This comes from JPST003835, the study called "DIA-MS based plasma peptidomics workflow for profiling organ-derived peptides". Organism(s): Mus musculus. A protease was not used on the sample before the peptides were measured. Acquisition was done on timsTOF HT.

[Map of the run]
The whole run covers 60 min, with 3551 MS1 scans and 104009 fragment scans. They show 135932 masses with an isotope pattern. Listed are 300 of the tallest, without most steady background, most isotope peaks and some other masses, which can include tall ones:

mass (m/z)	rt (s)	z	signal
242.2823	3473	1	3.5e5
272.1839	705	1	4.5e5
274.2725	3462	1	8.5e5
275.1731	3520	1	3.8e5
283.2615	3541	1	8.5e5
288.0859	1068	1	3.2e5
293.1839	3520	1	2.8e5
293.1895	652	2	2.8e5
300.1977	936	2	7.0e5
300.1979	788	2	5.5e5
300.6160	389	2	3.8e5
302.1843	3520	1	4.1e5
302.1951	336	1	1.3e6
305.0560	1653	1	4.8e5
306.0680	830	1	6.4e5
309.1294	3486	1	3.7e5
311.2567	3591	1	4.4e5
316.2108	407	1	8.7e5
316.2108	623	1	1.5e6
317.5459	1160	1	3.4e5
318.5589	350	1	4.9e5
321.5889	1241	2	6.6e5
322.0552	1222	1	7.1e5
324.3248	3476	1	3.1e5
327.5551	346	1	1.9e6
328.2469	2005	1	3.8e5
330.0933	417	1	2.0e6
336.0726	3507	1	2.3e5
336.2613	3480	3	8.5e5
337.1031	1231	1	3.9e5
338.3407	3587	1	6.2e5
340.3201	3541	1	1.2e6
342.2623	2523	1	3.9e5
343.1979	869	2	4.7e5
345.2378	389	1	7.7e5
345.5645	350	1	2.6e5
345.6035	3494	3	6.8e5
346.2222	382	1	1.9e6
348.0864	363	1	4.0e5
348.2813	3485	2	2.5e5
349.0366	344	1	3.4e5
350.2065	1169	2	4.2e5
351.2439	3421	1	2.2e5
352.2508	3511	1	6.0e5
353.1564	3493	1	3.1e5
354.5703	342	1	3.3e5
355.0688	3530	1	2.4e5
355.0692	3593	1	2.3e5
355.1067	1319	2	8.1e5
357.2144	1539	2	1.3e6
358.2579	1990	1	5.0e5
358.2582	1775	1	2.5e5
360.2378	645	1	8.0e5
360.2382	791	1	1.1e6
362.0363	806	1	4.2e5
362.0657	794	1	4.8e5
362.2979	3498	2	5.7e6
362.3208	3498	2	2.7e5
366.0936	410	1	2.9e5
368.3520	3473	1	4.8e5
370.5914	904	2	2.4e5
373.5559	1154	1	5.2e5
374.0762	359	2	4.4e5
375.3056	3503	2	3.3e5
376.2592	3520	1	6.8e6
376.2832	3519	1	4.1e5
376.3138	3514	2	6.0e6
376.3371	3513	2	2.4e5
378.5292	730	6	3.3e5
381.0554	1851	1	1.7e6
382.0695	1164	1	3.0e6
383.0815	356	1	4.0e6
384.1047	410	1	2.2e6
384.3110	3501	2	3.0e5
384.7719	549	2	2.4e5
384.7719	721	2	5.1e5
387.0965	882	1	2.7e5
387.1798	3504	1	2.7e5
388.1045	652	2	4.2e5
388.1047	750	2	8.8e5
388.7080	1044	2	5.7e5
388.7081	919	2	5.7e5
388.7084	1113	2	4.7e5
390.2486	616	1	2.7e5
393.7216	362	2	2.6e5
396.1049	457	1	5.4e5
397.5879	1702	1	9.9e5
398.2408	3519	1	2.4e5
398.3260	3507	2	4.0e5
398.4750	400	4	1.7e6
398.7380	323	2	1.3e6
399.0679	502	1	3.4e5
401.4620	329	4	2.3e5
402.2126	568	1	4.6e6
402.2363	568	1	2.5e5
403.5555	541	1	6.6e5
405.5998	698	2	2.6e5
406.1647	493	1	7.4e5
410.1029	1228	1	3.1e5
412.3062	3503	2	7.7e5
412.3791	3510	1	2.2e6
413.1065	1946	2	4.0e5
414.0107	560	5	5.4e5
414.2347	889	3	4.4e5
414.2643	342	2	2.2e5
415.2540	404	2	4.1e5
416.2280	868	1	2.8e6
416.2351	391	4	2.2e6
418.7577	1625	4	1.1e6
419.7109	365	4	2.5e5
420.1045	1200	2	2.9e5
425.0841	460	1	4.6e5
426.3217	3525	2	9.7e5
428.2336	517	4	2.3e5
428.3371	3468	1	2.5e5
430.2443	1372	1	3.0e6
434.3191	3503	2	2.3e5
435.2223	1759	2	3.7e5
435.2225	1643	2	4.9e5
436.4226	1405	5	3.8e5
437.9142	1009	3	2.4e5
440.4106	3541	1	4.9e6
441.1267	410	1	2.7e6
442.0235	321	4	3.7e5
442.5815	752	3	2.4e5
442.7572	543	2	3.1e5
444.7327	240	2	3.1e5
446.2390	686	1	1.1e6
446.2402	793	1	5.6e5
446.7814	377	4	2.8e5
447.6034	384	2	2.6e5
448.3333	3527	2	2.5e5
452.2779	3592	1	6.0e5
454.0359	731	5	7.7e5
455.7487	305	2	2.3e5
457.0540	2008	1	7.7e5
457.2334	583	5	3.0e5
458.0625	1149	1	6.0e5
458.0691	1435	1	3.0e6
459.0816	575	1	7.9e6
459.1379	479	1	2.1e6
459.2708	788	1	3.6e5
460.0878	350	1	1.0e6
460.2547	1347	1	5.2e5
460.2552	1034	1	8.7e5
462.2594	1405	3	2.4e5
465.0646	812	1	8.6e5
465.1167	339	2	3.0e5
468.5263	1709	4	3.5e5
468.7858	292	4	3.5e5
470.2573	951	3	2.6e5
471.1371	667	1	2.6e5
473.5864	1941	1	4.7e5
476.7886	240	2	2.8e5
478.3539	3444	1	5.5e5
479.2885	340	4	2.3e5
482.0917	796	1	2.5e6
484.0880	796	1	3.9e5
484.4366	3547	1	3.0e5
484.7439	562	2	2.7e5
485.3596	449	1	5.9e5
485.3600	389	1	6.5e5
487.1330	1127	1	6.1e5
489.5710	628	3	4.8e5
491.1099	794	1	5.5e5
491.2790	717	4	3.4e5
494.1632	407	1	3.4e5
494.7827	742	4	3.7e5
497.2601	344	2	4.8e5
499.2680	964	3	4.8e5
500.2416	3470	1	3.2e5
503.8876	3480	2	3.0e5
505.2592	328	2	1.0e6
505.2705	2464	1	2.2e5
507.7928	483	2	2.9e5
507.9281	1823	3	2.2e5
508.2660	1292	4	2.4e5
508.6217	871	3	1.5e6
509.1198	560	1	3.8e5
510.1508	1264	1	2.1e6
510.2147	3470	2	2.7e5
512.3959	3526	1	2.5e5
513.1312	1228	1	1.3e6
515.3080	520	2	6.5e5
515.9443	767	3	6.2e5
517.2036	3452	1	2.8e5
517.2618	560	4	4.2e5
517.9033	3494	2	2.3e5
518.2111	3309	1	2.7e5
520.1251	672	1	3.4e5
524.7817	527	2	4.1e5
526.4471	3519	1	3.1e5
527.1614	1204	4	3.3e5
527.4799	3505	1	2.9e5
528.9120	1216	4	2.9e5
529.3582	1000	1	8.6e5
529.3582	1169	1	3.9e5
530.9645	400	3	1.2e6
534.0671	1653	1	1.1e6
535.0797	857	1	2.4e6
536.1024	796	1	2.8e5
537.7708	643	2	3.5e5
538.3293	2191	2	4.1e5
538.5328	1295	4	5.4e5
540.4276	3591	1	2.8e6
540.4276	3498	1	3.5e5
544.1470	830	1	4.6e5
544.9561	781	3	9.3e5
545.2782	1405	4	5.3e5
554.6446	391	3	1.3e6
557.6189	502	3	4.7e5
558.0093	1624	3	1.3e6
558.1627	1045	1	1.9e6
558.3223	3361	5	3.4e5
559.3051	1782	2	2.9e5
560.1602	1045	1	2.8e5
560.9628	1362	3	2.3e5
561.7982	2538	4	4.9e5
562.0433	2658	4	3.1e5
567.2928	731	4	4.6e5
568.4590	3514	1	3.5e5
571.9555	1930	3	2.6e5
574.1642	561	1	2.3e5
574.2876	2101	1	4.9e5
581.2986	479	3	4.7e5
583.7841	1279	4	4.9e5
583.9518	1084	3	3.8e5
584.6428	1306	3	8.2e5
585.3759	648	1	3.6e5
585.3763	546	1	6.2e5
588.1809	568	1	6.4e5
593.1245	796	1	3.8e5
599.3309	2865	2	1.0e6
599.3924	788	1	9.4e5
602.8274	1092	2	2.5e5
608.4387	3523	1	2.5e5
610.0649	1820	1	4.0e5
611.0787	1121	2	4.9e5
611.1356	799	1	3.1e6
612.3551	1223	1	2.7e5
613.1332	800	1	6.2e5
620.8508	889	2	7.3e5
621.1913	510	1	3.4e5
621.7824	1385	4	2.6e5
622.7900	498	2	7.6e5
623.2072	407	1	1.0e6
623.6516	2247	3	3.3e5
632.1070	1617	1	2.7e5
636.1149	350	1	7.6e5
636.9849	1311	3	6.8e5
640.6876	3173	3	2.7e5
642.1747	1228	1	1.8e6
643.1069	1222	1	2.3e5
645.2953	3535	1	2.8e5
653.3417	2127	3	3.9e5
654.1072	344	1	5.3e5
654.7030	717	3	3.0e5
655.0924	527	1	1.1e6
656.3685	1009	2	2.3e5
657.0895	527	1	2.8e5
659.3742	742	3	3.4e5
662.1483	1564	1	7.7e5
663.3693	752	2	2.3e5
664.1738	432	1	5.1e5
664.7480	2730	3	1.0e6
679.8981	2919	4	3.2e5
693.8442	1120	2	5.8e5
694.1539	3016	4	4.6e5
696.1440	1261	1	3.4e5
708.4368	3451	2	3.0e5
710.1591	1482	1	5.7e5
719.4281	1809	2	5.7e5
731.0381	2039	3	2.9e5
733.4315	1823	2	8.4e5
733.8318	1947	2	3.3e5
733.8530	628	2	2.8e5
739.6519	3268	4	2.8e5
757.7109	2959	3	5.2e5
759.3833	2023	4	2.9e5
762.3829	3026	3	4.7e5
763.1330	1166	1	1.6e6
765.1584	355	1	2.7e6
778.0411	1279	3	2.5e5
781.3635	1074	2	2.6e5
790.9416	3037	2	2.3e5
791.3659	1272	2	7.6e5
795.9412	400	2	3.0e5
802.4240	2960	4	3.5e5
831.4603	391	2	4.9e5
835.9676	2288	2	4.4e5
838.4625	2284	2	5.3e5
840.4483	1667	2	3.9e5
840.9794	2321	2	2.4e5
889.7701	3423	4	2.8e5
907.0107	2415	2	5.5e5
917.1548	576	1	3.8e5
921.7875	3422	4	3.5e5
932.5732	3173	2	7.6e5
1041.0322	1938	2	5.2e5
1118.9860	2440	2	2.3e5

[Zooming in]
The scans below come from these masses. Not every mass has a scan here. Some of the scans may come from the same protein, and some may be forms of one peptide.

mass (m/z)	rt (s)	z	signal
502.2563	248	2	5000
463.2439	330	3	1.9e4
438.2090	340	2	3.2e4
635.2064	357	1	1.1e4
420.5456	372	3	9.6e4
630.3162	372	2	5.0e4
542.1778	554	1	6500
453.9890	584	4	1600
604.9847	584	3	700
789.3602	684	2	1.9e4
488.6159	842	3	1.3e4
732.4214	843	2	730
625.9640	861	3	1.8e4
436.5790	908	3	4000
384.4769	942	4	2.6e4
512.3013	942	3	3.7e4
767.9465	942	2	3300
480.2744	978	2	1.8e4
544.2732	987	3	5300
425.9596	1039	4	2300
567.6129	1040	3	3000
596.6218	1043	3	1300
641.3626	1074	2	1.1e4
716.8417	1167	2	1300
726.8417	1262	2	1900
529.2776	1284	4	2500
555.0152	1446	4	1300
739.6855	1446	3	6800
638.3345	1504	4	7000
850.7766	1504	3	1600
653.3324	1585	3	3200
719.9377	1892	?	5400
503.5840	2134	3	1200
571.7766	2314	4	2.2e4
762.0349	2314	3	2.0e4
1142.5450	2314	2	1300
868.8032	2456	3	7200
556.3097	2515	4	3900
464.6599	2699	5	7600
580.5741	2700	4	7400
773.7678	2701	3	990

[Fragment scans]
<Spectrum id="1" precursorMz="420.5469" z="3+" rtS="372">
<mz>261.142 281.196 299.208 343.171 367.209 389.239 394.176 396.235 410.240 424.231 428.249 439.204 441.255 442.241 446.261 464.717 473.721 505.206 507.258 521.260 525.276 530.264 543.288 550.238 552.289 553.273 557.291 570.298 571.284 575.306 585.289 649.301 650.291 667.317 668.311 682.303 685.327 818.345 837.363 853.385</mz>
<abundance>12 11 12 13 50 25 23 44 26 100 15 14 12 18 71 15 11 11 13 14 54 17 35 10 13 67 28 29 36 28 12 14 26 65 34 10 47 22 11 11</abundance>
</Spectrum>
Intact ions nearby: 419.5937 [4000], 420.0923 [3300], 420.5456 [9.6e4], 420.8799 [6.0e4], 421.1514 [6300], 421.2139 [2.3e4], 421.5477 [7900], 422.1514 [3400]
Best match: EVRGENEGKLE
Reliability: very high, 99%
Other possibilities: nothing close
Protein: Transcription elongation factor A protein-like 3 (Tceal3, Q8R0A5)
Labelled peaks: 424.231 = b4-H2O+; 446.261 = y4+; 553.273 = b5-H2O+; 667.317 = b6-H2O+; 367.209 = b3-H2O+; 685.327 = b6+; 571.284 = b5+; 543.288 = a5+; 557.291 = y5-H2O+; 575.306 = y5+; 389.239 = y3+; 442.241 = b4+; 428.249 = y4-H2O+; 507.258 = y9-H2O++; 343.171 = int. RGE; 299.208 = int. GKL; 261.142 = y2+; 853.385 = b8-H2O+

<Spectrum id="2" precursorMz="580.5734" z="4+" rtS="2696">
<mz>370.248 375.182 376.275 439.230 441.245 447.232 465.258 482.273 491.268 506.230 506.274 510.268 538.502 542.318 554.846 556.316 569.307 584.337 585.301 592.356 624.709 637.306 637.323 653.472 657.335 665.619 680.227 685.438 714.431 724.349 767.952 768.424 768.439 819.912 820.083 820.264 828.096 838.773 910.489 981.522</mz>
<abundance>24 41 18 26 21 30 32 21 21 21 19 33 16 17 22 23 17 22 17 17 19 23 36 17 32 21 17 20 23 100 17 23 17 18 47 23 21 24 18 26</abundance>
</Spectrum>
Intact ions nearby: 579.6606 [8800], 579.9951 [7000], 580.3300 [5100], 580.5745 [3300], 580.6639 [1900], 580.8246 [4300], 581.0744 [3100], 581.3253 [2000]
Best match: PAAQAAFQKVVAGVAAALAHKYH
Reliability: high, 90%
Other possibilities: nothing close
Protein: Beta-globin (Hbb-bs, A8DUK4)
Labelled peaks: 510.268 = b6+; 657.335 = b7+; 447.232 = y3+; 439.230 = b5+; 981.522 = y9+; 768.424 = y6+; 556.316 = b11++; 482.273 = a6+; 491.268 = y9++; 910.489 = y8+; 569.307 = y11++; 767.952 = y15++

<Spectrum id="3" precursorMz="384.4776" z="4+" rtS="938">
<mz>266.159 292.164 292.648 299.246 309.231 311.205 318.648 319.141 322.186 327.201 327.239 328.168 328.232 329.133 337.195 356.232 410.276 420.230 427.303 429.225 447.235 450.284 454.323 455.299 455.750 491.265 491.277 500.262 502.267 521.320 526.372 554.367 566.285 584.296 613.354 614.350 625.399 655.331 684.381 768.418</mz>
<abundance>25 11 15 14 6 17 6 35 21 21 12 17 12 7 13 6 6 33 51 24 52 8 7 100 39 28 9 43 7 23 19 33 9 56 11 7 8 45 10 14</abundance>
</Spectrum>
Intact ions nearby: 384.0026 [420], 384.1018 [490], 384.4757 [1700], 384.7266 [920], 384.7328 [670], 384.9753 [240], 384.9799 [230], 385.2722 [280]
Against scan 2, the neutral mass is about 784.38 Da lighter. Recurring here: scan 2's y3+, y6+ and y9++.
Best match: KVVAGVAAALAHKYH
Reliability: very high, 99%
Other possibilities: nothing close
Protein: Beta-globin (Hbb-bs, A8DUK4)
Labelled peaks: 455.299 = b5+; 584.296 = y4+; 447.235 = y3+; 427.303 = a5+; 655.331 = y5+; 500.262 = int. AHKY; 455.750 = y8++; 319.141 = y2+; 554.367 = b6+; 420.230 = y7++; 491.265 = y9++; 429.225 = y3-H2O+; 322.186 = int. LAH; 327.201 = int. VVAG; 526.372 = a6+; 328.168 = y5++; 292.648 = y4++; 299.246 = a3+; 768.418 = y6+; 327.239 = b3+; 292.164 = int. KY; 566.285 = y4-H2O+; 625.399 = b7+; 450.284 = int. LAHK; 309.231 = b3-H2O+

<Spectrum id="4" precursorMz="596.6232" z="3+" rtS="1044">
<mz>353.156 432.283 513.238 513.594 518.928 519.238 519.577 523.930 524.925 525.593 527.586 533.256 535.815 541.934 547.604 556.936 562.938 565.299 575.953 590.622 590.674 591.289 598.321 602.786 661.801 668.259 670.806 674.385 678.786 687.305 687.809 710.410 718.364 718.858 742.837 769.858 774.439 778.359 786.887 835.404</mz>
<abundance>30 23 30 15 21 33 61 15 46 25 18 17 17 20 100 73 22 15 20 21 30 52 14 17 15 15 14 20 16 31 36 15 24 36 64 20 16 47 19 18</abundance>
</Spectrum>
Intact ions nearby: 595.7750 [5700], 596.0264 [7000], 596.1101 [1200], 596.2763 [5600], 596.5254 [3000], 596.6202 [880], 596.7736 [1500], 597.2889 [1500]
Best match: SGAHGEEGSARMWKALT
Reliability: high, 90%
Other possibilities: nothing close
Protein: Cytochrome c oxidase subunit 6A1, mitochondrial (Cox6a1, P43024)
Labelled peaks: 742.837 = b14++; 778.359 = b15++; 524.925 = y14+++; 353.156 = b4+; 718.364 = y13++; 432.283 = y4+; 590.622 = parent-H2O+++; 769.858 = b15-NH3++; 786.887 = y14++; 678.786 = b13++; 668.259 = b7+

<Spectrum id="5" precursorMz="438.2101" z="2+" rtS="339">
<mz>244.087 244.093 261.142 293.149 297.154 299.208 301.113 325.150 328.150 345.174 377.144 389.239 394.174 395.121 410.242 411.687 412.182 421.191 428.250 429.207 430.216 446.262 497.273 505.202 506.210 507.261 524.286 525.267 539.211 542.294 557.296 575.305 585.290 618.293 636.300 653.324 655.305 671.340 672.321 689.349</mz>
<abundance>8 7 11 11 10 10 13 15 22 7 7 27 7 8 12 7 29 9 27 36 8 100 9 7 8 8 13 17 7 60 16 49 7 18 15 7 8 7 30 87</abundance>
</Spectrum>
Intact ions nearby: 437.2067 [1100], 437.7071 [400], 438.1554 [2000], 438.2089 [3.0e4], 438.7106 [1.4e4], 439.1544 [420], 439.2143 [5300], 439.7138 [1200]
Compared with scan 1, this peptide measures about 384.21 Da lighter. Recurring here: scan 1's y2+, y3+, y4+ and y5+. Moved by the same mass: scan 1's b6+ to 301.113 (b3+ here).
Best match: GENEGKLE
Reliability: very high, 99%
Other possibilities: nothing close
Protein: Transcription elongation factor A protein-like 3 (Tceal3, Q8R0A5)
Labelled peaks: 446.262 = y4+; 689.349 = y6+; 575.305 = y5+; 429.207 = parent-H2O++; 672.321 = y6-NH3+; 389.239 = y3+; 428.250 = y4-H2O+; 557.296 = y5-H2O+; 301.113 = b3+; 261.142 = y2+; 299.208 = int. GKL; 671.340 = y6-H2O+; 345.174 = y6++; 244.093 = int. EN

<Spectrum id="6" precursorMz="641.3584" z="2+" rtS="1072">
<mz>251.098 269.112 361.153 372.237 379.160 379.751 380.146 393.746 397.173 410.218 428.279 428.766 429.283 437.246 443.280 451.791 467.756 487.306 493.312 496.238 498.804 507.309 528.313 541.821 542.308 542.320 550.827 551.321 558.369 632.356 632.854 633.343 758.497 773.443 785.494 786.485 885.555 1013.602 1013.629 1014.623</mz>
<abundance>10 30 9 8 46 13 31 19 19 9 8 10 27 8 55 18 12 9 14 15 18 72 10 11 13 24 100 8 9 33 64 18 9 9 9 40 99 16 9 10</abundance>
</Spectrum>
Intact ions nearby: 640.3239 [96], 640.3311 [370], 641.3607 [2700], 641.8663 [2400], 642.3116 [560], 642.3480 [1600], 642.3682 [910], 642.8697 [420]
Best match: SKRLTSLVQSY
Reliability: very high, 99%
Other possibilities: nothing close
Protein: Regulator of G-protein signaling 7 (Rgs7, O54829)
Labelled peaks: 550.827 = b10++; 885.555 = b8+; 507.309 = b9++; 632.854 = parent-NH3++; 443.280 = b8++; 379.160 = y3-H2O+; 786.485 = b7+; 632.356 = parent-H2O++; 380.146 = y3-NH3+; 269.112 = y2+; 397.173 = y3+; 393.746 = b7++; 498.804 = b9-NH3++; 1013.602 = b9+; 496.238 = y4+; 542.308 = b10-NH3++; 541.821 = b10-H2O++; 251.098 = y2-H2O+; 372.237 = b3+

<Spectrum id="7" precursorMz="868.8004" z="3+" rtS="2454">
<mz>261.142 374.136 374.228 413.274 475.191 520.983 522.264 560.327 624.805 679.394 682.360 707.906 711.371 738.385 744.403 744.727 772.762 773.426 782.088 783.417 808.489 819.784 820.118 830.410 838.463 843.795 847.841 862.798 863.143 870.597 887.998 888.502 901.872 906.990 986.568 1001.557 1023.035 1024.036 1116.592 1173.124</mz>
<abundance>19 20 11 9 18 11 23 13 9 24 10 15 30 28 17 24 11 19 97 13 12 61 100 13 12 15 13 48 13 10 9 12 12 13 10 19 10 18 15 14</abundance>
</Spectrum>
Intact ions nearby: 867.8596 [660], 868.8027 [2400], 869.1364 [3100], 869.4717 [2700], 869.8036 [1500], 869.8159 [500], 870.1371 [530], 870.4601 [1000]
Best match: (+42.01)-MEATKQVVNFGPGPAKLPHSVLLE
Reliability: high, 90%
Other possibilities: nothing close
Protein: Phosphoserine aminotransferase (Psat1, Q99K85)
Labelled peaks: 862.798 = parent-H2O+++; 679.394 = y13++; 522.264 = b9++; 374.136 = b3+; 1001.557 = y19++; 261.142 = y2+; 475.191 = b4+; 707.906 = y14++; 830.410 = b7+; 560.327 = y5+; 838.463 = y16++; 888.502 = y17++ M+1; 374.228 = y3+; 1023.035 = b19++; 413.274 = int. SVLL; 887.998 = y17++

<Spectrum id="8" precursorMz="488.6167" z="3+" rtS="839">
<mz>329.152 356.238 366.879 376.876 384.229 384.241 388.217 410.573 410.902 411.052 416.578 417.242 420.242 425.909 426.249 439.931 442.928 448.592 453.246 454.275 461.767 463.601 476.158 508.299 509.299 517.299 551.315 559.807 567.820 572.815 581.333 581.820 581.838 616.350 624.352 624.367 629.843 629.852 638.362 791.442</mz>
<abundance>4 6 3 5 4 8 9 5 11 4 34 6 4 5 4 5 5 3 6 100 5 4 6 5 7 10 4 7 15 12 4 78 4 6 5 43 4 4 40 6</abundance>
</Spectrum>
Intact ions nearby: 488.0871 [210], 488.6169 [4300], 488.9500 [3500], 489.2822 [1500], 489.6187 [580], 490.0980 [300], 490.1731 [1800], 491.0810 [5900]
Best match: RNLTTYRKELIG
Reliability: high, 90%
Other possibilities: nothing close
Protein: Coronin-2A (Coro2a, Q8C0P5)
Labelled peaks: 581.820 = b9++; 638.362 = b10++; 572.815 = b9-H2O++; 517.299 = b8++; 453.246 = b7++; 356.238 = a3+; 629.852 = b10-NH3++

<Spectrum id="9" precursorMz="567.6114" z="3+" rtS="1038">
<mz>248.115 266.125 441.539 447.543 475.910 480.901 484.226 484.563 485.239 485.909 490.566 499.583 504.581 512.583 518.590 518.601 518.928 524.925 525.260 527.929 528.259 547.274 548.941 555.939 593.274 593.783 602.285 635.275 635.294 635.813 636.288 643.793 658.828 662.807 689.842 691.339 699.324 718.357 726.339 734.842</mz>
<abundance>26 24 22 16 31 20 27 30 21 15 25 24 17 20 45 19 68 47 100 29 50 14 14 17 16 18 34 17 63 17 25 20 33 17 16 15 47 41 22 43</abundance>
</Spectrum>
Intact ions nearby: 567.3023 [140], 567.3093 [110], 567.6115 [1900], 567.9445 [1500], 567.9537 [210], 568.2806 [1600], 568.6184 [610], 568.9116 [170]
Compared with scan 4, this peptide measures about 87.04 Da lighter. The peaks in common include that scan's y13++ and y14+++. Moved by the same mass, divided by the ion's charge: scan 4's b4+ to 266.125 (b3+ here), b13++ to 635.275 (b12++ here), b14++ to 699.324 (b13++ here), b15++ to 734.842 (b14++ here).
Best match: GAHGEEGSARMWKALT
Reliability: high, 90%
Other possibilities: nothing close
Protein: Cytochrome c oxidase subunit 6A1, mitochondrial (Cox6a1, P43024)
Labelled peaks: 524.925 = y14+++; 699.324 = b13++; 734.842 = b14++; 718.357 = y13++; 248.115 = b3-H2O+; 266.125 = b3+; 635.275 = b12++; 689.842 = y12++

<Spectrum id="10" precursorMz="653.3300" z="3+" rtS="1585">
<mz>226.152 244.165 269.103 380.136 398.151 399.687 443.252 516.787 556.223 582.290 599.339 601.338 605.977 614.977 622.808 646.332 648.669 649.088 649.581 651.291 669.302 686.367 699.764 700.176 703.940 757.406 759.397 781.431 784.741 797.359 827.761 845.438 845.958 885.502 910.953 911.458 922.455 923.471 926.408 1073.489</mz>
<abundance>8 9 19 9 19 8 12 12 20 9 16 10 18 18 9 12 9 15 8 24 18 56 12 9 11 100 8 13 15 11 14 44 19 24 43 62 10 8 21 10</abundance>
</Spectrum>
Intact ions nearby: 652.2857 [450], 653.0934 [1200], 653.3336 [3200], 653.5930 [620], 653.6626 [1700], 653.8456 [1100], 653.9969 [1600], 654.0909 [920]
Best match: HMEASLQEFKASPRMVP
Reliability: very high, 99%
Other possibilities: nothing close
Protein: Insulin-like growth factor-binding protein 5 (Igfbp5, Q07079)
Labelled peaks: 757.406 = y7+; 911.458 = y16++ M+1; 686.367 = y6+; 845.438 = y15++; 910.953 = y16++; 651.291 = b6-H2O+; 885.502 = y8+; 926.408 = b8+; 556.223 = b5+; 269.103 = b2+; 398.151 = b3+; 669.302 = b6+; 599.339 = y5+; 443.252 = y8++; 516.787 = y9++; 797.359 = b7+; 1073.489 = b9+; 380.136 = b3-H2O+

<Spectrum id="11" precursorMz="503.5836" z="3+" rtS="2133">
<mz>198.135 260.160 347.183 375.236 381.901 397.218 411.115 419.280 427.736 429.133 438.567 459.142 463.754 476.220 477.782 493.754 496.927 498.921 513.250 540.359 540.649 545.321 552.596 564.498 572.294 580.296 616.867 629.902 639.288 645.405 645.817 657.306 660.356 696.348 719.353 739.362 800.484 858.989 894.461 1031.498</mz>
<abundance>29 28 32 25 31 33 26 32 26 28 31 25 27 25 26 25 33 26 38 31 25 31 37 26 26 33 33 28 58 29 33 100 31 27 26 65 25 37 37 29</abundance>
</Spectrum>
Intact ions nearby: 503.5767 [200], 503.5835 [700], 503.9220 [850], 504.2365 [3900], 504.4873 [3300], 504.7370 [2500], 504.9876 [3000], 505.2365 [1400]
Best match: AFMKNFLEMHQL
Reliability: very high, 99%
Other possibilities: nothing close
Protein: Phosphoserine aminotransferase (Psat1, Q99K85)
Labelled peaks: 657.306 = y5+; 739.362 = b6+; 639.288 = y5-H2O+; 580.296 = y9++; 645.817 = y10++; 397.218 = y3+; 1031.498 = y8+; 260.160 = y2+; 719.353 = y11++

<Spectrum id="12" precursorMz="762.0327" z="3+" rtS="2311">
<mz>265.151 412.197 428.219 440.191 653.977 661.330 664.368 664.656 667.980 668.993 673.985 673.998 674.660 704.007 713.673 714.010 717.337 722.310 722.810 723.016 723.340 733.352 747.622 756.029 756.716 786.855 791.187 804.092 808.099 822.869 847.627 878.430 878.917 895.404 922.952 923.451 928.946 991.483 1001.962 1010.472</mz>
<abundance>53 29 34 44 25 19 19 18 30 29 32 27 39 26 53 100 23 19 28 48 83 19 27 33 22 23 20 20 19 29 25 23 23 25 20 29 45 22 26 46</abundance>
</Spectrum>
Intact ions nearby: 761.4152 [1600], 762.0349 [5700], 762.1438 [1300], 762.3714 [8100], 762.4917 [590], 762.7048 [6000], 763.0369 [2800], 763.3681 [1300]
Best match: SSGAHGEEGSARMWKALTYFV
Reliability: high, 90%
Other possibilities: nothing close
Protein: Cytochrome c oxidase subunit 6A1, mitochondrial (Cox6a1, P43024)
Labelled peaks: 265.151 = y2+; 1010.472 = b19++; 928.946 = b18++; 440.191 = b5+; 428.219 = y3+; 756.029 = parent-H2O+++; 923.451 = y16++ M+1; 412.197 = a5+; 722.810 = b14++ M+1; 1001.962 = b19-NH3++; 878.430 = b17++; 991.483 = y17++; 922.952 = y16++; 722.310 = b14++

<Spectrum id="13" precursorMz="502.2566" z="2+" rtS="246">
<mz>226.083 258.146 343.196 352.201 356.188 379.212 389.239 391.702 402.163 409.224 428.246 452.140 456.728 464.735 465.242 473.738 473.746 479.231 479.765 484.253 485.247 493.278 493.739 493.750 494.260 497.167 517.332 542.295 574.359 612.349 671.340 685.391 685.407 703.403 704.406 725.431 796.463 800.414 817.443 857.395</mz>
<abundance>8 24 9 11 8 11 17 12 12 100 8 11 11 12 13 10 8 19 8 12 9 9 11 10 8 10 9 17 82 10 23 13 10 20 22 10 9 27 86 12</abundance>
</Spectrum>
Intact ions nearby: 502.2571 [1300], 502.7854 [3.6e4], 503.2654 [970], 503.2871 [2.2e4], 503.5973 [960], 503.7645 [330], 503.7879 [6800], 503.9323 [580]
Against scan 5, the neutral mass is about 128.09 Da heavier. Shifted by that mass: that scan's y2+ to 389.239 (y3+ here), y3+ to 517.332 (y4+ here), y4+ to 574.359 (y5+ here), y5+ to 703.403 (y6+ here), y6+ to 817.443 (y7+ here).
Best match: GENEGKLEK
Reliability: very high, 99%
Other possibilities: nothing close
Protein: Transcription elongation factor A protein-like 3 (Tceal3, Q8R0A5)
Labelled peaks: 409.224 = y7++; 817.443 = y7+; 574.359 = y5+; 800.414 = y7-NH3+; 258.146 = y2-H2O+; 703.403 = y6+; 389.239 = y3+; 465.242 = y8-NH3++; 685.391 = y6-H2O+; 857.395 = b8+; 464.735 = y8-H2O++; 352.201 = y6++; 493.739 = parent-NH3++; 343.196 = y6-H2O++; 517.332 = y4+; 473.746 = y8++

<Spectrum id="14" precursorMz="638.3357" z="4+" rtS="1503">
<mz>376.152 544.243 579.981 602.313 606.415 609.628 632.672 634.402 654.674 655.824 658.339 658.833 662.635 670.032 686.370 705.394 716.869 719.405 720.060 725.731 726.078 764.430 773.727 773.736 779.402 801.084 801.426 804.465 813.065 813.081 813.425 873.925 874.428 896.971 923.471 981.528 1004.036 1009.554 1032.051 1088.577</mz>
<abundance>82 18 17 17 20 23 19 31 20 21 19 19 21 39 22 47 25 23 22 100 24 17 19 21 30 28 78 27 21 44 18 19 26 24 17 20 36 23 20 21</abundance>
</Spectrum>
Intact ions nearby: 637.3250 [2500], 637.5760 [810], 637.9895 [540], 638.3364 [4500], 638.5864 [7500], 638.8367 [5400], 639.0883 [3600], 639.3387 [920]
Best match: LTQSKFVGGAENTAHPRVIPAPEM
Reliability: high, 90%
Other possibilities: nothing close
Protein: Insulin-like growth factor-binding protein 5 (Igfbp5, Q07079)
Labelled peaks: 725.731 = b21+++; 376.152 = y3+; 705.394 = b6+; 813.081 = y23+++; 1004.036 = b19++; 634.402 = int. PRVIPA; 779.402 = y22+++; 801.084 = b23+++; 804.465 = b7+; 874.428 = y17++ M+1; 716.869 = y13++; 1009.554 = y9+; 658.339 = b13-H2O++; 658.833 = b13-NH3++; 873.925 = y17++; 544.243 = y5+; 923.471 = y18++

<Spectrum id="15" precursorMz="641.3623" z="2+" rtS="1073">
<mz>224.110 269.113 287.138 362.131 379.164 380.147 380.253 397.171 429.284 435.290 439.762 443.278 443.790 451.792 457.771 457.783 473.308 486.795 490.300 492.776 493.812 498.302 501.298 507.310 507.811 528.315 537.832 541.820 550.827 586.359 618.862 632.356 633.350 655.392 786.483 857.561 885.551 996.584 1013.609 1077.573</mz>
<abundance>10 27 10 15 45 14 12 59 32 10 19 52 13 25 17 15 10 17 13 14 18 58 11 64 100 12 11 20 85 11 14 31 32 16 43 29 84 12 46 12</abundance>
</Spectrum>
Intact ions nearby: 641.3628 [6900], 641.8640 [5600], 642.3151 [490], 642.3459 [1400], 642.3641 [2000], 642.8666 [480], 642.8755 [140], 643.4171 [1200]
The same precursor as scan 6 and at about the same time. Recurring here: scan 6's b7+, b8+, b8++, b9+, b9++, b10++, y2+ and y3+.
Best match: SKRLTSLVQSY
Reliability: very high, 99%
Other possibilities: nothing close
Protein: Regulator of G-protein signaling 7 (Rgs7, O54829)
Labelled peaks: 550.827 = b10++; 885.551 = b8+; 507.310 = b9++; 397.171 = y3+; 498.302 = b9-H2O++; 443.278 = b8++; 1013.609 = b9+; 379.164 = y3-H2O+; 786.483 = b7+; 632.356 = parent-H2O++; 857.561 = a8+; 269.113 = y2+; 541.820 = b10-H2O++; 655.392 = b6-H2O+; 380.147 = y3-NH3+; 996.584 = b9-NH3+; 586.359 = b5+

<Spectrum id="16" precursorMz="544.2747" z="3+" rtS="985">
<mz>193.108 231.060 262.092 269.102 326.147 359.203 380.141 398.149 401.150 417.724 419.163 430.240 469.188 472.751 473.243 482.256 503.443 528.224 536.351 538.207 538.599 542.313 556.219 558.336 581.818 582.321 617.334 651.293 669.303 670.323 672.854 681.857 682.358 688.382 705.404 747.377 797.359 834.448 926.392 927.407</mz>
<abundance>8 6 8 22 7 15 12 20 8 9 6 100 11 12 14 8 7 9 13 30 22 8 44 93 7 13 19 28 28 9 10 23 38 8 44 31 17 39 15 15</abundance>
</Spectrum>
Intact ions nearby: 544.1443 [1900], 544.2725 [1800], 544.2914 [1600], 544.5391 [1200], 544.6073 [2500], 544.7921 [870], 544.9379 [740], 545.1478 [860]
Relative to scan 10, the neutral mass is about 327.17 Da lighter. The peaks in common include scan 10's b2+, b3+, b5+, b6+, b7+ and b8+. Shifted by that mass, divided by the ion's charge: scan 10's y6+ to 359.203 (y3+ here), y7+ to 430.240 (y4+ here), y8+ to 558.336 (y5+ here), y15++ to 681.857 (y12++ here), y16++ to 747.377 (y13++ here).
Best match: HMEASLQEFKASPR
Reliability: very high, 99%
Other possibilities: nothing close
Protein: Insulin-like growth factor-binding protein 5 (Igfbp5, Q07079)
Labelled peaks: 430.240 = y4+; 558.336 = y5+; 705.404 = y6+; 556.219 = b5+; 834.448 = y7+; 682.358 = y12++ M+1; 747.377 = y13++; 538.207 = b5-H2O+; 651.293 = b6-H2O+; 669.303 = b6+; 681.857 = y12++; 269.102 = b2+; 538.599 = parent-NH3+++; 398.149 = b3+; 617.334 = y11++; 797.359 = b7+; 359.203 = y3+; 926.392 = b8+; 473.243 = y8-NH3++; 380.141 = b3-H2O+; 472.751 = y8-H2O++; 469.188 = b4+; 672.854 = y12-H2O++; 417.724 = y7++; 528.224 = a5+; 688.382 = y6-NH3+; 581.818 = y10++; 326.147 = b6-H2O++; 419.163 = int. MEAS

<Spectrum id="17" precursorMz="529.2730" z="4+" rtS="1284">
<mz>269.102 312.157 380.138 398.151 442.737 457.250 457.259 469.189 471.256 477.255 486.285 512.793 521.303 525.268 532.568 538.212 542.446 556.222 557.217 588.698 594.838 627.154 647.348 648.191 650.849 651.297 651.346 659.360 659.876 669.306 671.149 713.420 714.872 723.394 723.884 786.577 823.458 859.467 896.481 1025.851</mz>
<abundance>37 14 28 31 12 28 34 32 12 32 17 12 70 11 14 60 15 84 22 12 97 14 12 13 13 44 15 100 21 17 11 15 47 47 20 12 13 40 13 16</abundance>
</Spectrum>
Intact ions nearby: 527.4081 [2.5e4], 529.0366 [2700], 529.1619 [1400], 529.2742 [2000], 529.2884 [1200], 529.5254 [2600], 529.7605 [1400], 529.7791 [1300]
Against scan 10, this peptide measures about 156.09 Da heavier. Recurring here: scan 10's b3+, b5+ and b6+. Moved by the same mass, divided by the ion's charge: that scan's y8++ to 521.303 (y9++ here), y9++ to 594.838 (y10++ here).
Best match: HMEASLQEFKASPRMVPR
Reliability: very high, 99%
Other possibilities: nothing close
Protein: Insulin-like growth factor-binding protein 5 (Igfbp5, Q07079)
Labelled peaks: 659.360 = y11++; 594.838 = y10++; 556.222 = b5+; 521.303 = y9++; 538.212 = b5-H2O+; 714.872 = y12-NH3++; 723.394 = y12++; 651.297 = b6-H2O+; 457.259 = y8++; 469.189 = b4+; 398.151 = b3+; 380.138 = b3-H2O+; 669.306 = b6+; 651.346 = y11-NH3++ M+1; 650.849 = y11-NH3++; 896.481 = y8-NH3+; 823.458 = y14++; 512.793 = y9-NH3++

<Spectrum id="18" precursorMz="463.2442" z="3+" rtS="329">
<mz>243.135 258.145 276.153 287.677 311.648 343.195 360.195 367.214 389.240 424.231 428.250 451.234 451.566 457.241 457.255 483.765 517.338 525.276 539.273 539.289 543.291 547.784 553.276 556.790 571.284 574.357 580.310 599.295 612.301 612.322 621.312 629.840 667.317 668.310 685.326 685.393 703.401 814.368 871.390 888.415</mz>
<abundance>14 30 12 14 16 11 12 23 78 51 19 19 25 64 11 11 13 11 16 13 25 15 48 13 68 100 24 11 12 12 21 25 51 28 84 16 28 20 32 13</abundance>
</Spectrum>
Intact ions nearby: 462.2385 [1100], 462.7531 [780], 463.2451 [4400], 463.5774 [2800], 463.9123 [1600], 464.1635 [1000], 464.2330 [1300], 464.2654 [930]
Relative to scan 1, this peptide measures about 128.09 Da heavier. Shared peaks include that scan's b5+ and b6+. Shifted by that mass: scan 1's y2+ to 389.240 (y3+ here), y3+ to 517.338 (y4+ here), y4+ to 574.357 (y5+ here), y5+ to 703.401 (y6+ here).
Best match: EVRGENEGKLEK
Reliability: very high, 99%
Other possibilities: nothing close
Protein: Transcription elongation factor A protein-like 3 (Tceal3, Q8R0A5)
Labelled peaks: 574.357 = y5+; 685.326 = b6+; 389.240 = y3+; 571.284 = b5+; 457.241 = parent-H2O+++; 667.317 = b6-H2O+; 424.231 = b4-H2O+; 553.276 = b5-H2O+; 871.390 = b8+; 258.145 = y2-H2O+; 668.310 = b6-NH3+; 703.401 = y6+; 629.840 = y11++; 543.291 = a5+; 580.310 = y10++; 367.214 = b3-H2O+; 621.312 = b11++; 814.368 = b7+; 428.250 = int. EGKL; 685.393 = y6-H2O+; 547.784 = b10-H2O++; 243.135 = int. LE; 287.677 = y5++; 556.790 = b10++; 517.338 = y4+; 612.301 = b11-H2O++; 276.153 = y2+; 343.195 = y6-H2O++

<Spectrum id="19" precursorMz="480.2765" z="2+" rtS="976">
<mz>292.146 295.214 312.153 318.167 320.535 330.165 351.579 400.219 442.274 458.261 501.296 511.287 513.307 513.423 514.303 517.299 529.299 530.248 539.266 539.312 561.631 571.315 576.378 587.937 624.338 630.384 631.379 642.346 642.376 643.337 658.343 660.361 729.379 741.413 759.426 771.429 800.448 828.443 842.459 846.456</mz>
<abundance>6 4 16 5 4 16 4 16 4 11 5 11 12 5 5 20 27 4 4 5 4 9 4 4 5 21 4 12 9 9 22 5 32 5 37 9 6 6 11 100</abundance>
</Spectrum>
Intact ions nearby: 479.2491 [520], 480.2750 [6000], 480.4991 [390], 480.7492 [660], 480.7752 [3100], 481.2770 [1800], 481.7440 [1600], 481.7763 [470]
Best match: ISELKAEAV
Reliability: very high, 99%
Other possibilities: nothing close
Protein: Insulin-like growth factor-binding protein 5 (Igfbp5, Q07079)
Labelled peaks: 846.456 = y8+; 759.426 = y7+; 630.384 = y6+; 517.299 = y5+; 330.165 = b3+; 312.153 = b3-H2O+; 400.219 = int. KAEA; 458.261 = int. SELK; 842.459 = b8+; 642.376 = b6+; 771.429 = b7+; 828.443 = y8-H2O+; 318.167 = y3+; 741.413 = y7-H2O+

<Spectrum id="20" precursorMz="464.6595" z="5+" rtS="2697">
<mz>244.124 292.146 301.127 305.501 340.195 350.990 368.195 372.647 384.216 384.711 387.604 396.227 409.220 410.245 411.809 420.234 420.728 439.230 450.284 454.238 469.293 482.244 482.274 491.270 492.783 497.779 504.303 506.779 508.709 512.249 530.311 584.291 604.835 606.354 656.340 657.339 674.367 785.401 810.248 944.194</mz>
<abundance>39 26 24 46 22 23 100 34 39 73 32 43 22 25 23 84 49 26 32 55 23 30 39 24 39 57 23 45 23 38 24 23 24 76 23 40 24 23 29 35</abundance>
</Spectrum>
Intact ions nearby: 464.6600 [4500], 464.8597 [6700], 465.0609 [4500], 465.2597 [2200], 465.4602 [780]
Same neutral mass as scan 2, at another charge and at about the same time. Recurring here: that scan's b5+, b7+ and y9++.
Best match: PAAQAAFQKVVAGVAAALAHKYH
Reliability: high, 90%
Other possibilities: nothing close
Protein: Beta-globin (Hbb-bs, A8DUK4)
Labelled peaks: 368.195 = b4+; 420.234 = y7++; 384.711 = y6++; 497.779 = b10-H2O++; 506.779 = b10++; 657.339 = b7+; 450.284 = int. LAHK; 439.230 = b5+; 491.270 = y9++; 604.835 = y12++; 584.291 = y4+; 785.401 = b8+

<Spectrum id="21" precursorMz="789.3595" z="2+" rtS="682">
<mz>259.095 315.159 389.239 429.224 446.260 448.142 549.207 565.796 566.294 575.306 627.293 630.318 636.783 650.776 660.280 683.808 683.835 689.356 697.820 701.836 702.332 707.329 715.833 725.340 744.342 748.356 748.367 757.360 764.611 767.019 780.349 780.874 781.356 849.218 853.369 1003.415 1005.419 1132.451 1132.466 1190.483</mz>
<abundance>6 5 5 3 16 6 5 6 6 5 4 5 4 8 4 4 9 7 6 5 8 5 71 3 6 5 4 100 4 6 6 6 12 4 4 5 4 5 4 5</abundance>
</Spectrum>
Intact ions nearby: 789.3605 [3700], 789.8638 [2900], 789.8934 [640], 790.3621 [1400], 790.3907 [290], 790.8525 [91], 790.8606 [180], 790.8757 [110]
Compared with scan 1, this peptide measures about 318.09 Da heavier. Recurring here: that scan's y3+, y4+ and y5+. Moved by the same mass: that scan's b6+ to 1003.415 (b8+ here).
Best match: (+42.01)-M(+15.99)EEVRGENEGKLE
Reliability: very high, 99%
Other possibilities: nothing close
Protein: Transcription elongation factor A protein-like 3 (Tceal3, Q8R0A5)
Labelled peaks: 757.360 = parent-CH4SO++; 715.833 = b12++; 446.260 = y4+; 650.776 = b11-NH3++; 689.356 = y6+; 780.349 = parent-H2O++; 566.294 = y10++ M+1; 448.142 = b3+; 565.796 = y10++; 389.239 = y3+; 575.306 = y5+; 1132.451 = b9+; 1003.415 = b8+; 630.318 = y11++; 707.329 = b12-NH3++

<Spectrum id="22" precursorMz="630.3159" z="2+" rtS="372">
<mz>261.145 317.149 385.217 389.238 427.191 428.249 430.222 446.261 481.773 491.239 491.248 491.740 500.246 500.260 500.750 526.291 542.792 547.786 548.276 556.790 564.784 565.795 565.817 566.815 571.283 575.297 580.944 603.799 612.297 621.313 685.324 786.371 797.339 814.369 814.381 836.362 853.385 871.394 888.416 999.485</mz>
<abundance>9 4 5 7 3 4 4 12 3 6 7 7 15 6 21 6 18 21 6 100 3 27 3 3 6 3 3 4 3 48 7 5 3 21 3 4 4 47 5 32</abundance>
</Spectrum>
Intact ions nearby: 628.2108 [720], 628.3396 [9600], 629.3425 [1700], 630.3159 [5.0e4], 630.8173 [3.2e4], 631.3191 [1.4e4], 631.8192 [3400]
The same neutral mass as scan 1, at another charge and at about the same time. Shared peaks include scan 1's b5+, b6+, y2+, y3+, y4+ and y5+.
Best match: EVRGENEGKLE
Reliability: very high, 99%
Other possibilities: nothing close
Protein: Transcription elongation factor A protein-like 3 (Tceal3, Q8R0A5)
Labelled peaks: 556.790 = b10++; 621.313 = parent-H2O++; 871.394 = b8+; 999.485 = b9+; 565.795 = y10++; 547.786 = b10-H2O++; 814.369 = b7+; 500.246 = b9++; 446.261 = y4+; 261.145 = y2+; 685.324 = b6+; 491.740 = b9-NH3++; 389.238 = y3+; 491.239 = b9-H2O++; 571.283 = b5+; 548.276 = b10-NH3++; 786.371 = a7+; 385.217 = b3+; 428.249 = y4-H2O+; 853.385 = b8-H2O+; 797.339 = b7-NH3+; 575.297 = y5+; 427.191 = b8-H2O++

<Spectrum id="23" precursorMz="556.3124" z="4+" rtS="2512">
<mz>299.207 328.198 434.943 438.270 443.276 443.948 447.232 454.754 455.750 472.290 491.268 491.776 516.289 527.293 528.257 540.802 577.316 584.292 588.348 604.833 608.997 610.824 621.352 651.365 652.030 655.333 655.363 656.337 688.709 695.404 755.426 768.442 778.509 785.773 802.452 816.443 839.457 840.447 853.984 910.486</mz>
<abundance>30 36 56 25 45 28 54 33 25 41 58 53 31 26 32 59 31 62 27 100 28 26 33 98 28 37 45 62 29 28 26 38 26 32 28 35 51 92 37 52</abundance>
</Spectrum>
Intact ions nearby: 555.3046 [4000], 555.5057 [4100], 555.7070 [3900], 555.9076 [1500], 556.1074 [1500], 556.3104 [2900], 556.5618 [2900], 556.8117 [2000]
Relative to scan 20, this peptide measures about 97.04 Da lighter. Shared peaks include scan 20's y4+, y9++ and y12++.
Best match: AAQAAFQKVVAGVAAALAHKYH
Reliability: high, 90%
Other possibilities: nothing close
Protein: Beta-globin (Hbb-bs, A8DUK4)
Labelled peaks: 604.833 = y12++; 651.365 = y19+++; 584.292 = y4+; 540.802 = y10++; 491.268 = y9++; 447.232 = y3+; 910.486 = y8+; 839.457 = y7+; 655.333 = y5+; 816.443 = b8+; 621.352 = b13++; 455.750 = y8++

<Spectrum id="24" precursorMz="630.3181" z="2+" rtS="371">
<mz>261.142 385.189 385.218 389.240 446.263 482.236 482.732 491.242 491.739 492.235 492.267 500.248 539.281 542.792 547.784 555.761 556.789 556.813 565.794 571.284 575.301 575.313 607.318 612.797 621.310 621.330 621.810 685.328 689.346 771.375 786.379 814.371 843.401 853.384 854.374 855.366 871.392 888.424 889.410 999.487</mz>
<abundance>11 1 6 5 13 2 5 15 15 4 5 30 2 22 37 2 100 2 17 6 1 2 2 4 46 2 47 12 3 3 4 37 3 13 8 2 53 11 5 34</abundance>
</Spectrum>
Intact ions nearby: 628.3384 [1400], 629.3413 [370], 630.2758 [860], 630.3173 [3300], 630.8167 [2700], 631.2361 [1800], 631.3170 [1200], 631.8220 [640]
The same neutral mass as scan 1, at another charge and at about the same time. Recurring here: scan 1's b5+, b6+, y2+, y3+, y4+ and y5+.
Best match: EVRGENEGKLE
Reliability: very high, 99%
Other possibilities: nothing close
Protein: Transcription elongation factor A protein-like 3 (Tceal3, Q8R0A5)
Labelled peaks: 556.789 = b10++; 871.392 = b8+; 621.810 = parent-NH3++; 621.310 = parent-H2O++; 547.784 = b10-H2O++; 814.371 = b7+; 999.487 = b9+; 500.248 = b9++; 565.794 = y10++; 491.739 = b9-NH3++; 491.242 = b9-H2O++; 853.384 = b8-H2O+; 446.263 = y4+; 685.328 = b6+; 261.142 = y2+; 854.374 = b8-NH3+; 385.218 = b3+; 571.284 = b5+; 389.240 = y3+; 786.379 = a7+; 689.346 = y6+; 843.401 = a8+; 575.301 = y5+

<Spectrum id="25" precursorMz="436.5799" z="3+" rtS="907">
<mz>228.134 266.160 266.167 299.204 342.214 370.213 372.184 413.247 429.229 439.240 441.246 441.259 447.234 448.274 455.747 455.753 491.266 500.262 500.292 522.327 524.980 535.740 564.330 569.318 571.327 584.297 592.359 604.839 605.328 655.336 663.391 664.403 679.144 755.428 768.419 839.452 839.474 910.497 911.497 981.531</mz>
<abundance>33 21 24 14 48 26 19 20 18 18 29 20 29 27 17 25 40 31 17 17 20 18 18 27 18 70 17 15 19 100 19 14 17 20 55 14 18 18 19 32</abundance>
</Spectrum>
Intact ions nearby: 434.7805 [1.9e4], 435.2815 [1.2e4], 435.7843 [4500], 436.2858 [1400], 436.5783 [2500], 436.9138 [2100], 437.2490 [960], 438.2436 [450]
Compared with scan 3, the neutral mass is about 227.16 Da lighter. The peaks in common include scan 3's y3+, y4+, y5+, y6+, y8++ and y9++. Moved by the same mass: scan 3's b5+ to 228.134 (b3+ here).
Best match: VAGVAAALAHKYH
Reliability: very high, 99%
Other possibilities: nothing close
Protein: Beta-globin (Hbb-bs, A8DUK4)
Labelled peaks: 655.336 = y5+; 584.297 = y4+; 768.419 = y6+; 491.266 = y9++; 228.134 = b3+; 981.531 = y9+; 500.262 = int. AHKY; 447.234 = y3+; 569.318 = y11++; 266.160 = int. HK; 911.497 = y8+ M+1; 429.229 = y3-H2O+; 910.497 = y8+; 455.747 = y8++; 604.839 = y12++; 839.452 = y7+

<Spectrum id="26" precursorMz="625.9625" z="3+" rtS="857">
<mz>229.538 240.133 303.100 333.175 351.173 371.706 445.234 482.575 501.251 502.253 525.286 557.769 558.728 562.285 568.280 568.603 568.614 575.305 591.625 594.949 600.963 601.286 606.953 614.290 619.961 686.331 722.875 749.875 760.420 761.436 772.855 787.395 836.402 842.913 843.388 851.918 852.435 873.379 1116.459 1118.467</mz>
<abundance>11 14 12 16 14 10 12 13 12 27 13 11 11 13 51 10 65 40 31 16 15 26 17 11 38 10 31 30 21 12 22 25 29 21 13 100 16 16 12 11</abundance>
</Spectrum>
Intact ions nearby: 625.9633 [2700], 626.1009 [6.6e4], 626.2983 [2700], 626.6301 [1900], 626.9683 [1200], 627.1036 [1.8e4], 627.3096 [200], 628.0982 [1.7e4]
Best match: (+42.01)-MEEVRGENEGKLEKEG
Reliability: very high, 99%
Other possibilities: nothing close
Protein: Transcription elongation factor A protein-like 3 (Tceal3, Q8R0A5)
Labelled peaks: 851.918 = y15++; 568.614 = y15+++ M+1; 568.280 = y15+++; 575.305 = y5+; 619.961 = parent-H2O+++; 722.875 = y13++; 836.402 = b14++; 502.253 = y9++; 787.395 = y14++; 842.913 = y15-H2O++; 760.420 = y7+; 333.175 = y3+; 873.379 = b7+; 843.388 = y15-NH3++; 1116.459 = b9+; 445.234 = y8++; 303.100 = b2+; 558.728 = b9++; 557.769 = y10-H2O++; 371.706 = y7-H2O++

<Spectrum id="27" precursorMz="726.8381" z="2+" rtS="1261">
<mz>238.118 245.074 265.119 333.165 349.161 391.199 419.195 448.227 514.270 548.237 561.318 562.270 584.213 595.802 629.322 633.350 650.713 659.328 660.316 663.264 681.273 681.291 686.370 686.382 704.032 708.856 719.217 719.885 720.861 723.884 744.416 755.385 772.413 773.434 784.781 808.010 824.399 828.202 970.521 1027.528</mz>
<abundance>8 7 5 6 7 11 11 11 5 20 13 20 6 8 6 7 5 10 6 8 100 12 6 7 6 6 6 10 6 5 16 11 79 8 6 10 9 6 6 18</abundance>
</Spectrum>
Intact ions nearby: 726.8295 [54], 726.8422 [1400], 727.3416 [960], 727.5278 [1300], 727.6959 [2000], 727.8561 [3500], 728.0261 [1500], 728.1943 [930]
Best match: NPHVNPLPTGYED
Reliability: very high, 99%
Other possibilities: nothing close
Protein: Cytochrome c oxidase subunit 6A1, mitochondrial (Cox6a1, P43024)
Labelled peaks: 681.273 = y6+; 772.413 = b7+; 562.270 = b5+; 548.237 = int. PTGYE; 1027.528 = b10+; 744.416 = a7+; 448.227 = b4+; 755.385 = b7-NH3+; 419.195 = int. PTGY; 659.328 = b6+; 663.264 = y6-H2O+; 595.802 = b11++; 245.074 = y2-H2O+; 349.161 = b3+; 660.316 = b12++; 970.521 = b9+; 584.213 = y5+; 514.270 = b10++

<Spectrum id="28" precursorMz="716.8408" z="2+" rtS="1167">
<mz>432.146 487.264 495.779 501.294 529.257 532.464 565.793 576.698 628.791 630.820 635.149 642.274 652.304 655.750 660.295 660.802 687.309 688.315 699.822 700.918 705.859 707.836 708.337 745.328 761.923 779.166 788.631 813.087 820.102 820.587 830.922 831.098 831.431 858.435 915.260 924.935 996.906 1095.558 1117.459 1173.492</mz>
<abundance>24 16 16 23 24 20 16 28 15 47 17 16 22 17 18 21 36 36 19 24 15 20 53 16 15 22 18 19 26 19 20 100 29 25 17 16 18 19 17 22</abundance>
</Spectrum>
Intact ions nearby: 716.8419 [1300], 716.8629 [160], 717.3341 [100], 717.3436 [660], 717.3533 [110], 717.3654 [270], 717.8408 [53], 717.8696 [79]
Best match: (+42.01)-MEEVRGENEGKL
Reliability: high, 90%
Other possibilities: nothing close
Protein: Transcription elongation factor A protein-like 3 (Tceal3, Q8R0A5)
Labelled peaks: 708.337 = parent-NH3++; 687.309 = b5+; 432.146 = b3+; 1173.492 = b10+; 707.836 = parent-H2O++; 565.793 = y10++

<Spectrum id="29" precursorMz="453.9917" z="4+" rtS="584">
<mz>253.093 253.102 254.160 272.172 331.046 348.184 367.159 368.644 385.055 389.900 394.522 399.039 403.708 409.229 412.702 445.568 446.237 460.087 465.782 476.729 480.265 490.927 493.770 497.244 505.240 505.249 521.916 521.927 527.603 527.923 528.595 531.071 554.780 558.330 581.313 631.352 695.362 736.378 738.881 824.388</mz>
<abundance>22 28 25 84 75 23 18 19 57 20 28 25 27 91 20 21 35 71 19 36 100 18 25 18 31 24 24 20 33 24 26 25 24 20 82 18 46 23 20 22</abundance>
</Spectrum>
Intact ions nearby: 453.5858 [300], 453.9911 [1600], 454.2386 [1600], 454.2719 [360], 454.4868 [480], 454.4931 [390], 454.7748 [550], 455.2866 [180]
Compared with scan 14, the neutral mass is about 737.38 Da lighter. Moved by the same mass, divided by the ion's charge: that scan's y9+ to 272.172 (y2+ here), y13++ to 348.184 (y6++ here), y17++ to 505.240 (y10++ here), y18++ to 554.780 (y11++ here).
Best match: LTQSKFVGGAENTAHPR
Reliability: very high, 99%
Other possibilities: nothing close
Protein: Insulin-like growth factor-binding protein 5 (Igfbp5, Q07079)
Labelled peaks: 480.265 = y4+; 409.229 = y3+; 272.172 = y2+; 581.313 = y5+; 695.362 = y6+; 476.729 = y9++; 505.240 = y10++; 254.160 = y2-H2O+; 554.780 = y11++; 348.184 = y6++; 824.388 = y7+; 412.702 = y7++; 558.330 = b5+; 490.927 = y14+++

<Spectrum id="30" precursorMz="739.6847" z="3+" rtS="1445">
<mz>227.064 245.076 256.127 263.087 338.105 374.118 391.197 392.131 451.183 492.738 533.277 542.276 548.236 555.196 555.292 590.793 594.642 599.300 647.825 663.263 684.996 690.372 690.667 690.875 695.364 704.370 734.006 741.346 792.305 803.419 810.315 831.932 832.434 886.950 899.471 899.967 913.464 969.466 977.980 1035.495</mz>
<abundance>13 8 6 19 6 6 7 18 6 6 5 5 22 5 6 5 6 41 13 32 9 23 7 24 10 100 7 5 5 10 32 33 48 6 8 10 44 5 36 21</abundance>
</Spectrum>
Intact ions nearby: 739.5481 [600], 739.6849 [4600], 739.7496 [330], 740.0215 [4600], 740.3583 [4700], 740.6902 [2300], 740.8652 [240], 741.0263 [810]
Best match: HTLFHNPHVNPLPTGYEDE
Reliability: very high, 99%
Other possibilities: nothing close
Protein: Cytochrome c oxidase subunit 6A1, mitochondrial (Cox6a1, P43024)
Labelled peaks: 704.370 = b12++; 832.434 = b15++ M+1; 913.464 = b16++; 599.300 = b10++; 977.980 = b17++; 831.932 = b15++; 810.315 = y7+; 663.263 = int. PTGYED; 548.236 = int. PTGYE; 1035.495 = b18++; 263.087 = y2+; 392.131 = y3+; 647.825 = b11++; 695.364 = b12-H2O++; 803.419 = b14++; 245.076 = y2-H2O+; 734.006 = parent-NH3+++; 256.127 = int. PTG; 451.183 = int. TGYE; 492.738 = b8++; 374.118 = y3-H2O+; 555.196 = y4+; 533.277 = b9-H2O++; 590.793 = b10-NH3++; 969.466 = b17-NH3++; 542.276 = b9++; 792.305 = y7-H2O+

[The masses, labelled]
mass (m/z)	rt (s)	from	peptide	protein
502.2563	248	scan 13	GENEGKLEK	Tceal3
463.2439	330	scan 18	EVRGENEGKLEK	Tceal3
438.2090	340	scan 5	GENEGKLE	Tceal3
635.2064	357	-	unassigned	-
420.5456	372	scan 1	EVRGENEGKLE	Tceal3
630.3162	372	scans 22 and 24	EVRGENEGKLE	Tceal3
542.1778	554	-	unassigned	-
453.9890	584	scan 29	LTQSKFVGGAENTAHPR	Igfbp5
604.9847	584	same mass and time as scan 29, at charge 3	LTQSKFVGGAENTAHPR	Igfbp5
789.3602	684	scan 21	(+42.01)-M(+15.99)EEVRGENEGKLE	Tceal3
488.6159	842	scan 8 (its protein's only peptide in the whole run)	RNLTTYRKELIG	Coro2a (rests on one peptide)
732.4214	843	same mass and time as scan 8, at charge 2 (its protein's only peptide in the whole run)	RNLTTYRKELIG	Coro2a (rests on one peptide)
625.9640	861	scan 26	(+42.01)-MEEVRGENEGKLEKEG	Tceal3
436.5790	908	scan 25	VAGVAAALAHKYH	Hbb-bs
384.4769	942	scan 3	KVVAGVAAALAHKYH	Hbb-bs
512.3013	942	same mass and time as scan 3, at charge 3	KVVAGVAAALAHKYH	Hbb-bs
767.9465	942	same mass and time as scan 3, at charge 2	KVVAGVAAALAHKYH	Hbb-bs
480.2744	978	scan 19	ISELKAEAV	Igfbp5
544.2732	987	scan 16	HMEASLQEFKASPR	Igfbp5
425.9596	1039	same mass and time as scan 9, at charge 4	GAHGEEGSARMWKALT	Cox6a1
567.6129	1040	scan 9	GAHGEEGSARMWKALT	Cox6a1
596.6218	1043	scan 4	SGAHGEEGSARMWKALT	Cox6a1
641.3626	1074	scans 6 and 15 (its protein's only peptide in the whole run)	SKRLTSLVQSY	Rgs7 (rests on one peptide)
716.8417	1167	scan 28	(+42.01)-MEEVRGENEGKL	Tceal3
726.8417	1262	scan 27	NPHVNPLPTGYED	Cox6a1
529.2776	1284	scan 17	HMEASLQEFKASPRMVPR	Igfbp5
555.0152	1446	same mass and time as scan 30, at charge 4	HTLFHNPHVNPLPTGYEDE	Cox6a1
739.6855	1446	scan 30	HTLFHNPHVNPLPTGYEDE	Cox6a1
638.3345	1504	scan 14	LTQSKFVGGAENTAHPRVIPAPEM	Igfbp5
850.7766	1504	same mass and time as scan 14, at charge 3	LTQSKFVGGAENTAHPRVIPAPEM	Igfbp5
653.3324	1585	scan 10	HMEASLQEFKASPRMVP	Igfbp5
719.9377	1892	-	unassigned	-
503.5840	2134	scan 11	AFMKNFLEMHQL	Psat1
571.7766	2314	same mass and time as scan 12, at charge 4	SSGAHGEEGSARMWKALTYFV	Cox6a1
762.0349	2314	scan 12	SSGAHGEEGSARMWKALTYFV	Cox6a1
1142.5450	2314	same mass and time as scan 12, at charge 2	SSGAHGEEGSARMWKALTYFV	Cox6a1
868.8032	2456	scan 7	(+42.01)-MEATKQVVNFGPGPAKLPHSVLLE	Psat1
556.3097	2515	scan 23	AAQAAFQKVVAGVAAALAHKYH	Hbb-bs
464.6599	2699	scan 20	PAAQAAFQKVVAGVAAALAHKYH	Hbb-bs
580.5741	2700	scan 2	PAAQAAFQKVVAGVAAALAHKYH	Hbb-bs
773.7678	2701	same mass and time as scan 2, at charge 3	PAAQAAFQKVVAGVAAALAHKYH	Hbb-bs

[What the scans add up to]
- Scans 1, 5, 13, 18, 21, 22, 24, 26 and 28: 7 peptides of Transcription elongation factor A protein-like 3 (Tceal3, Q8R0A5). These scans cover residues 1-16 of its 200 residues.
- Scans 2, 3, 20, 23 and 25: 4 peptides of Beta-globin (Hbb-bs, A8DUK4). These scans cover residues 125-147 of its 147 residues.
- Scans 4, 9, 12, 27 and 30: 5 peptides of Cytochrome c oxidase subunit 6A1, mitochondrial (Cox6a1, P43024). These scans cover residues 27-47 and 93-111 of its 111 residues.
- Scans 7 and 11: 2 peptides of Phosphoserine aminotransferase (Psat1, Q99K85). These scans cover residues 1-24 and 359-370 of its 370 residues.
- Scans 10, 14, 16, 17, 19 and 29: 6 peptides of Insulin-like growth factor-binding protein 5 (Igfbp5, Q07079). These scans cover residues 143-151, 159-182 and 194-211 of its 271 residues.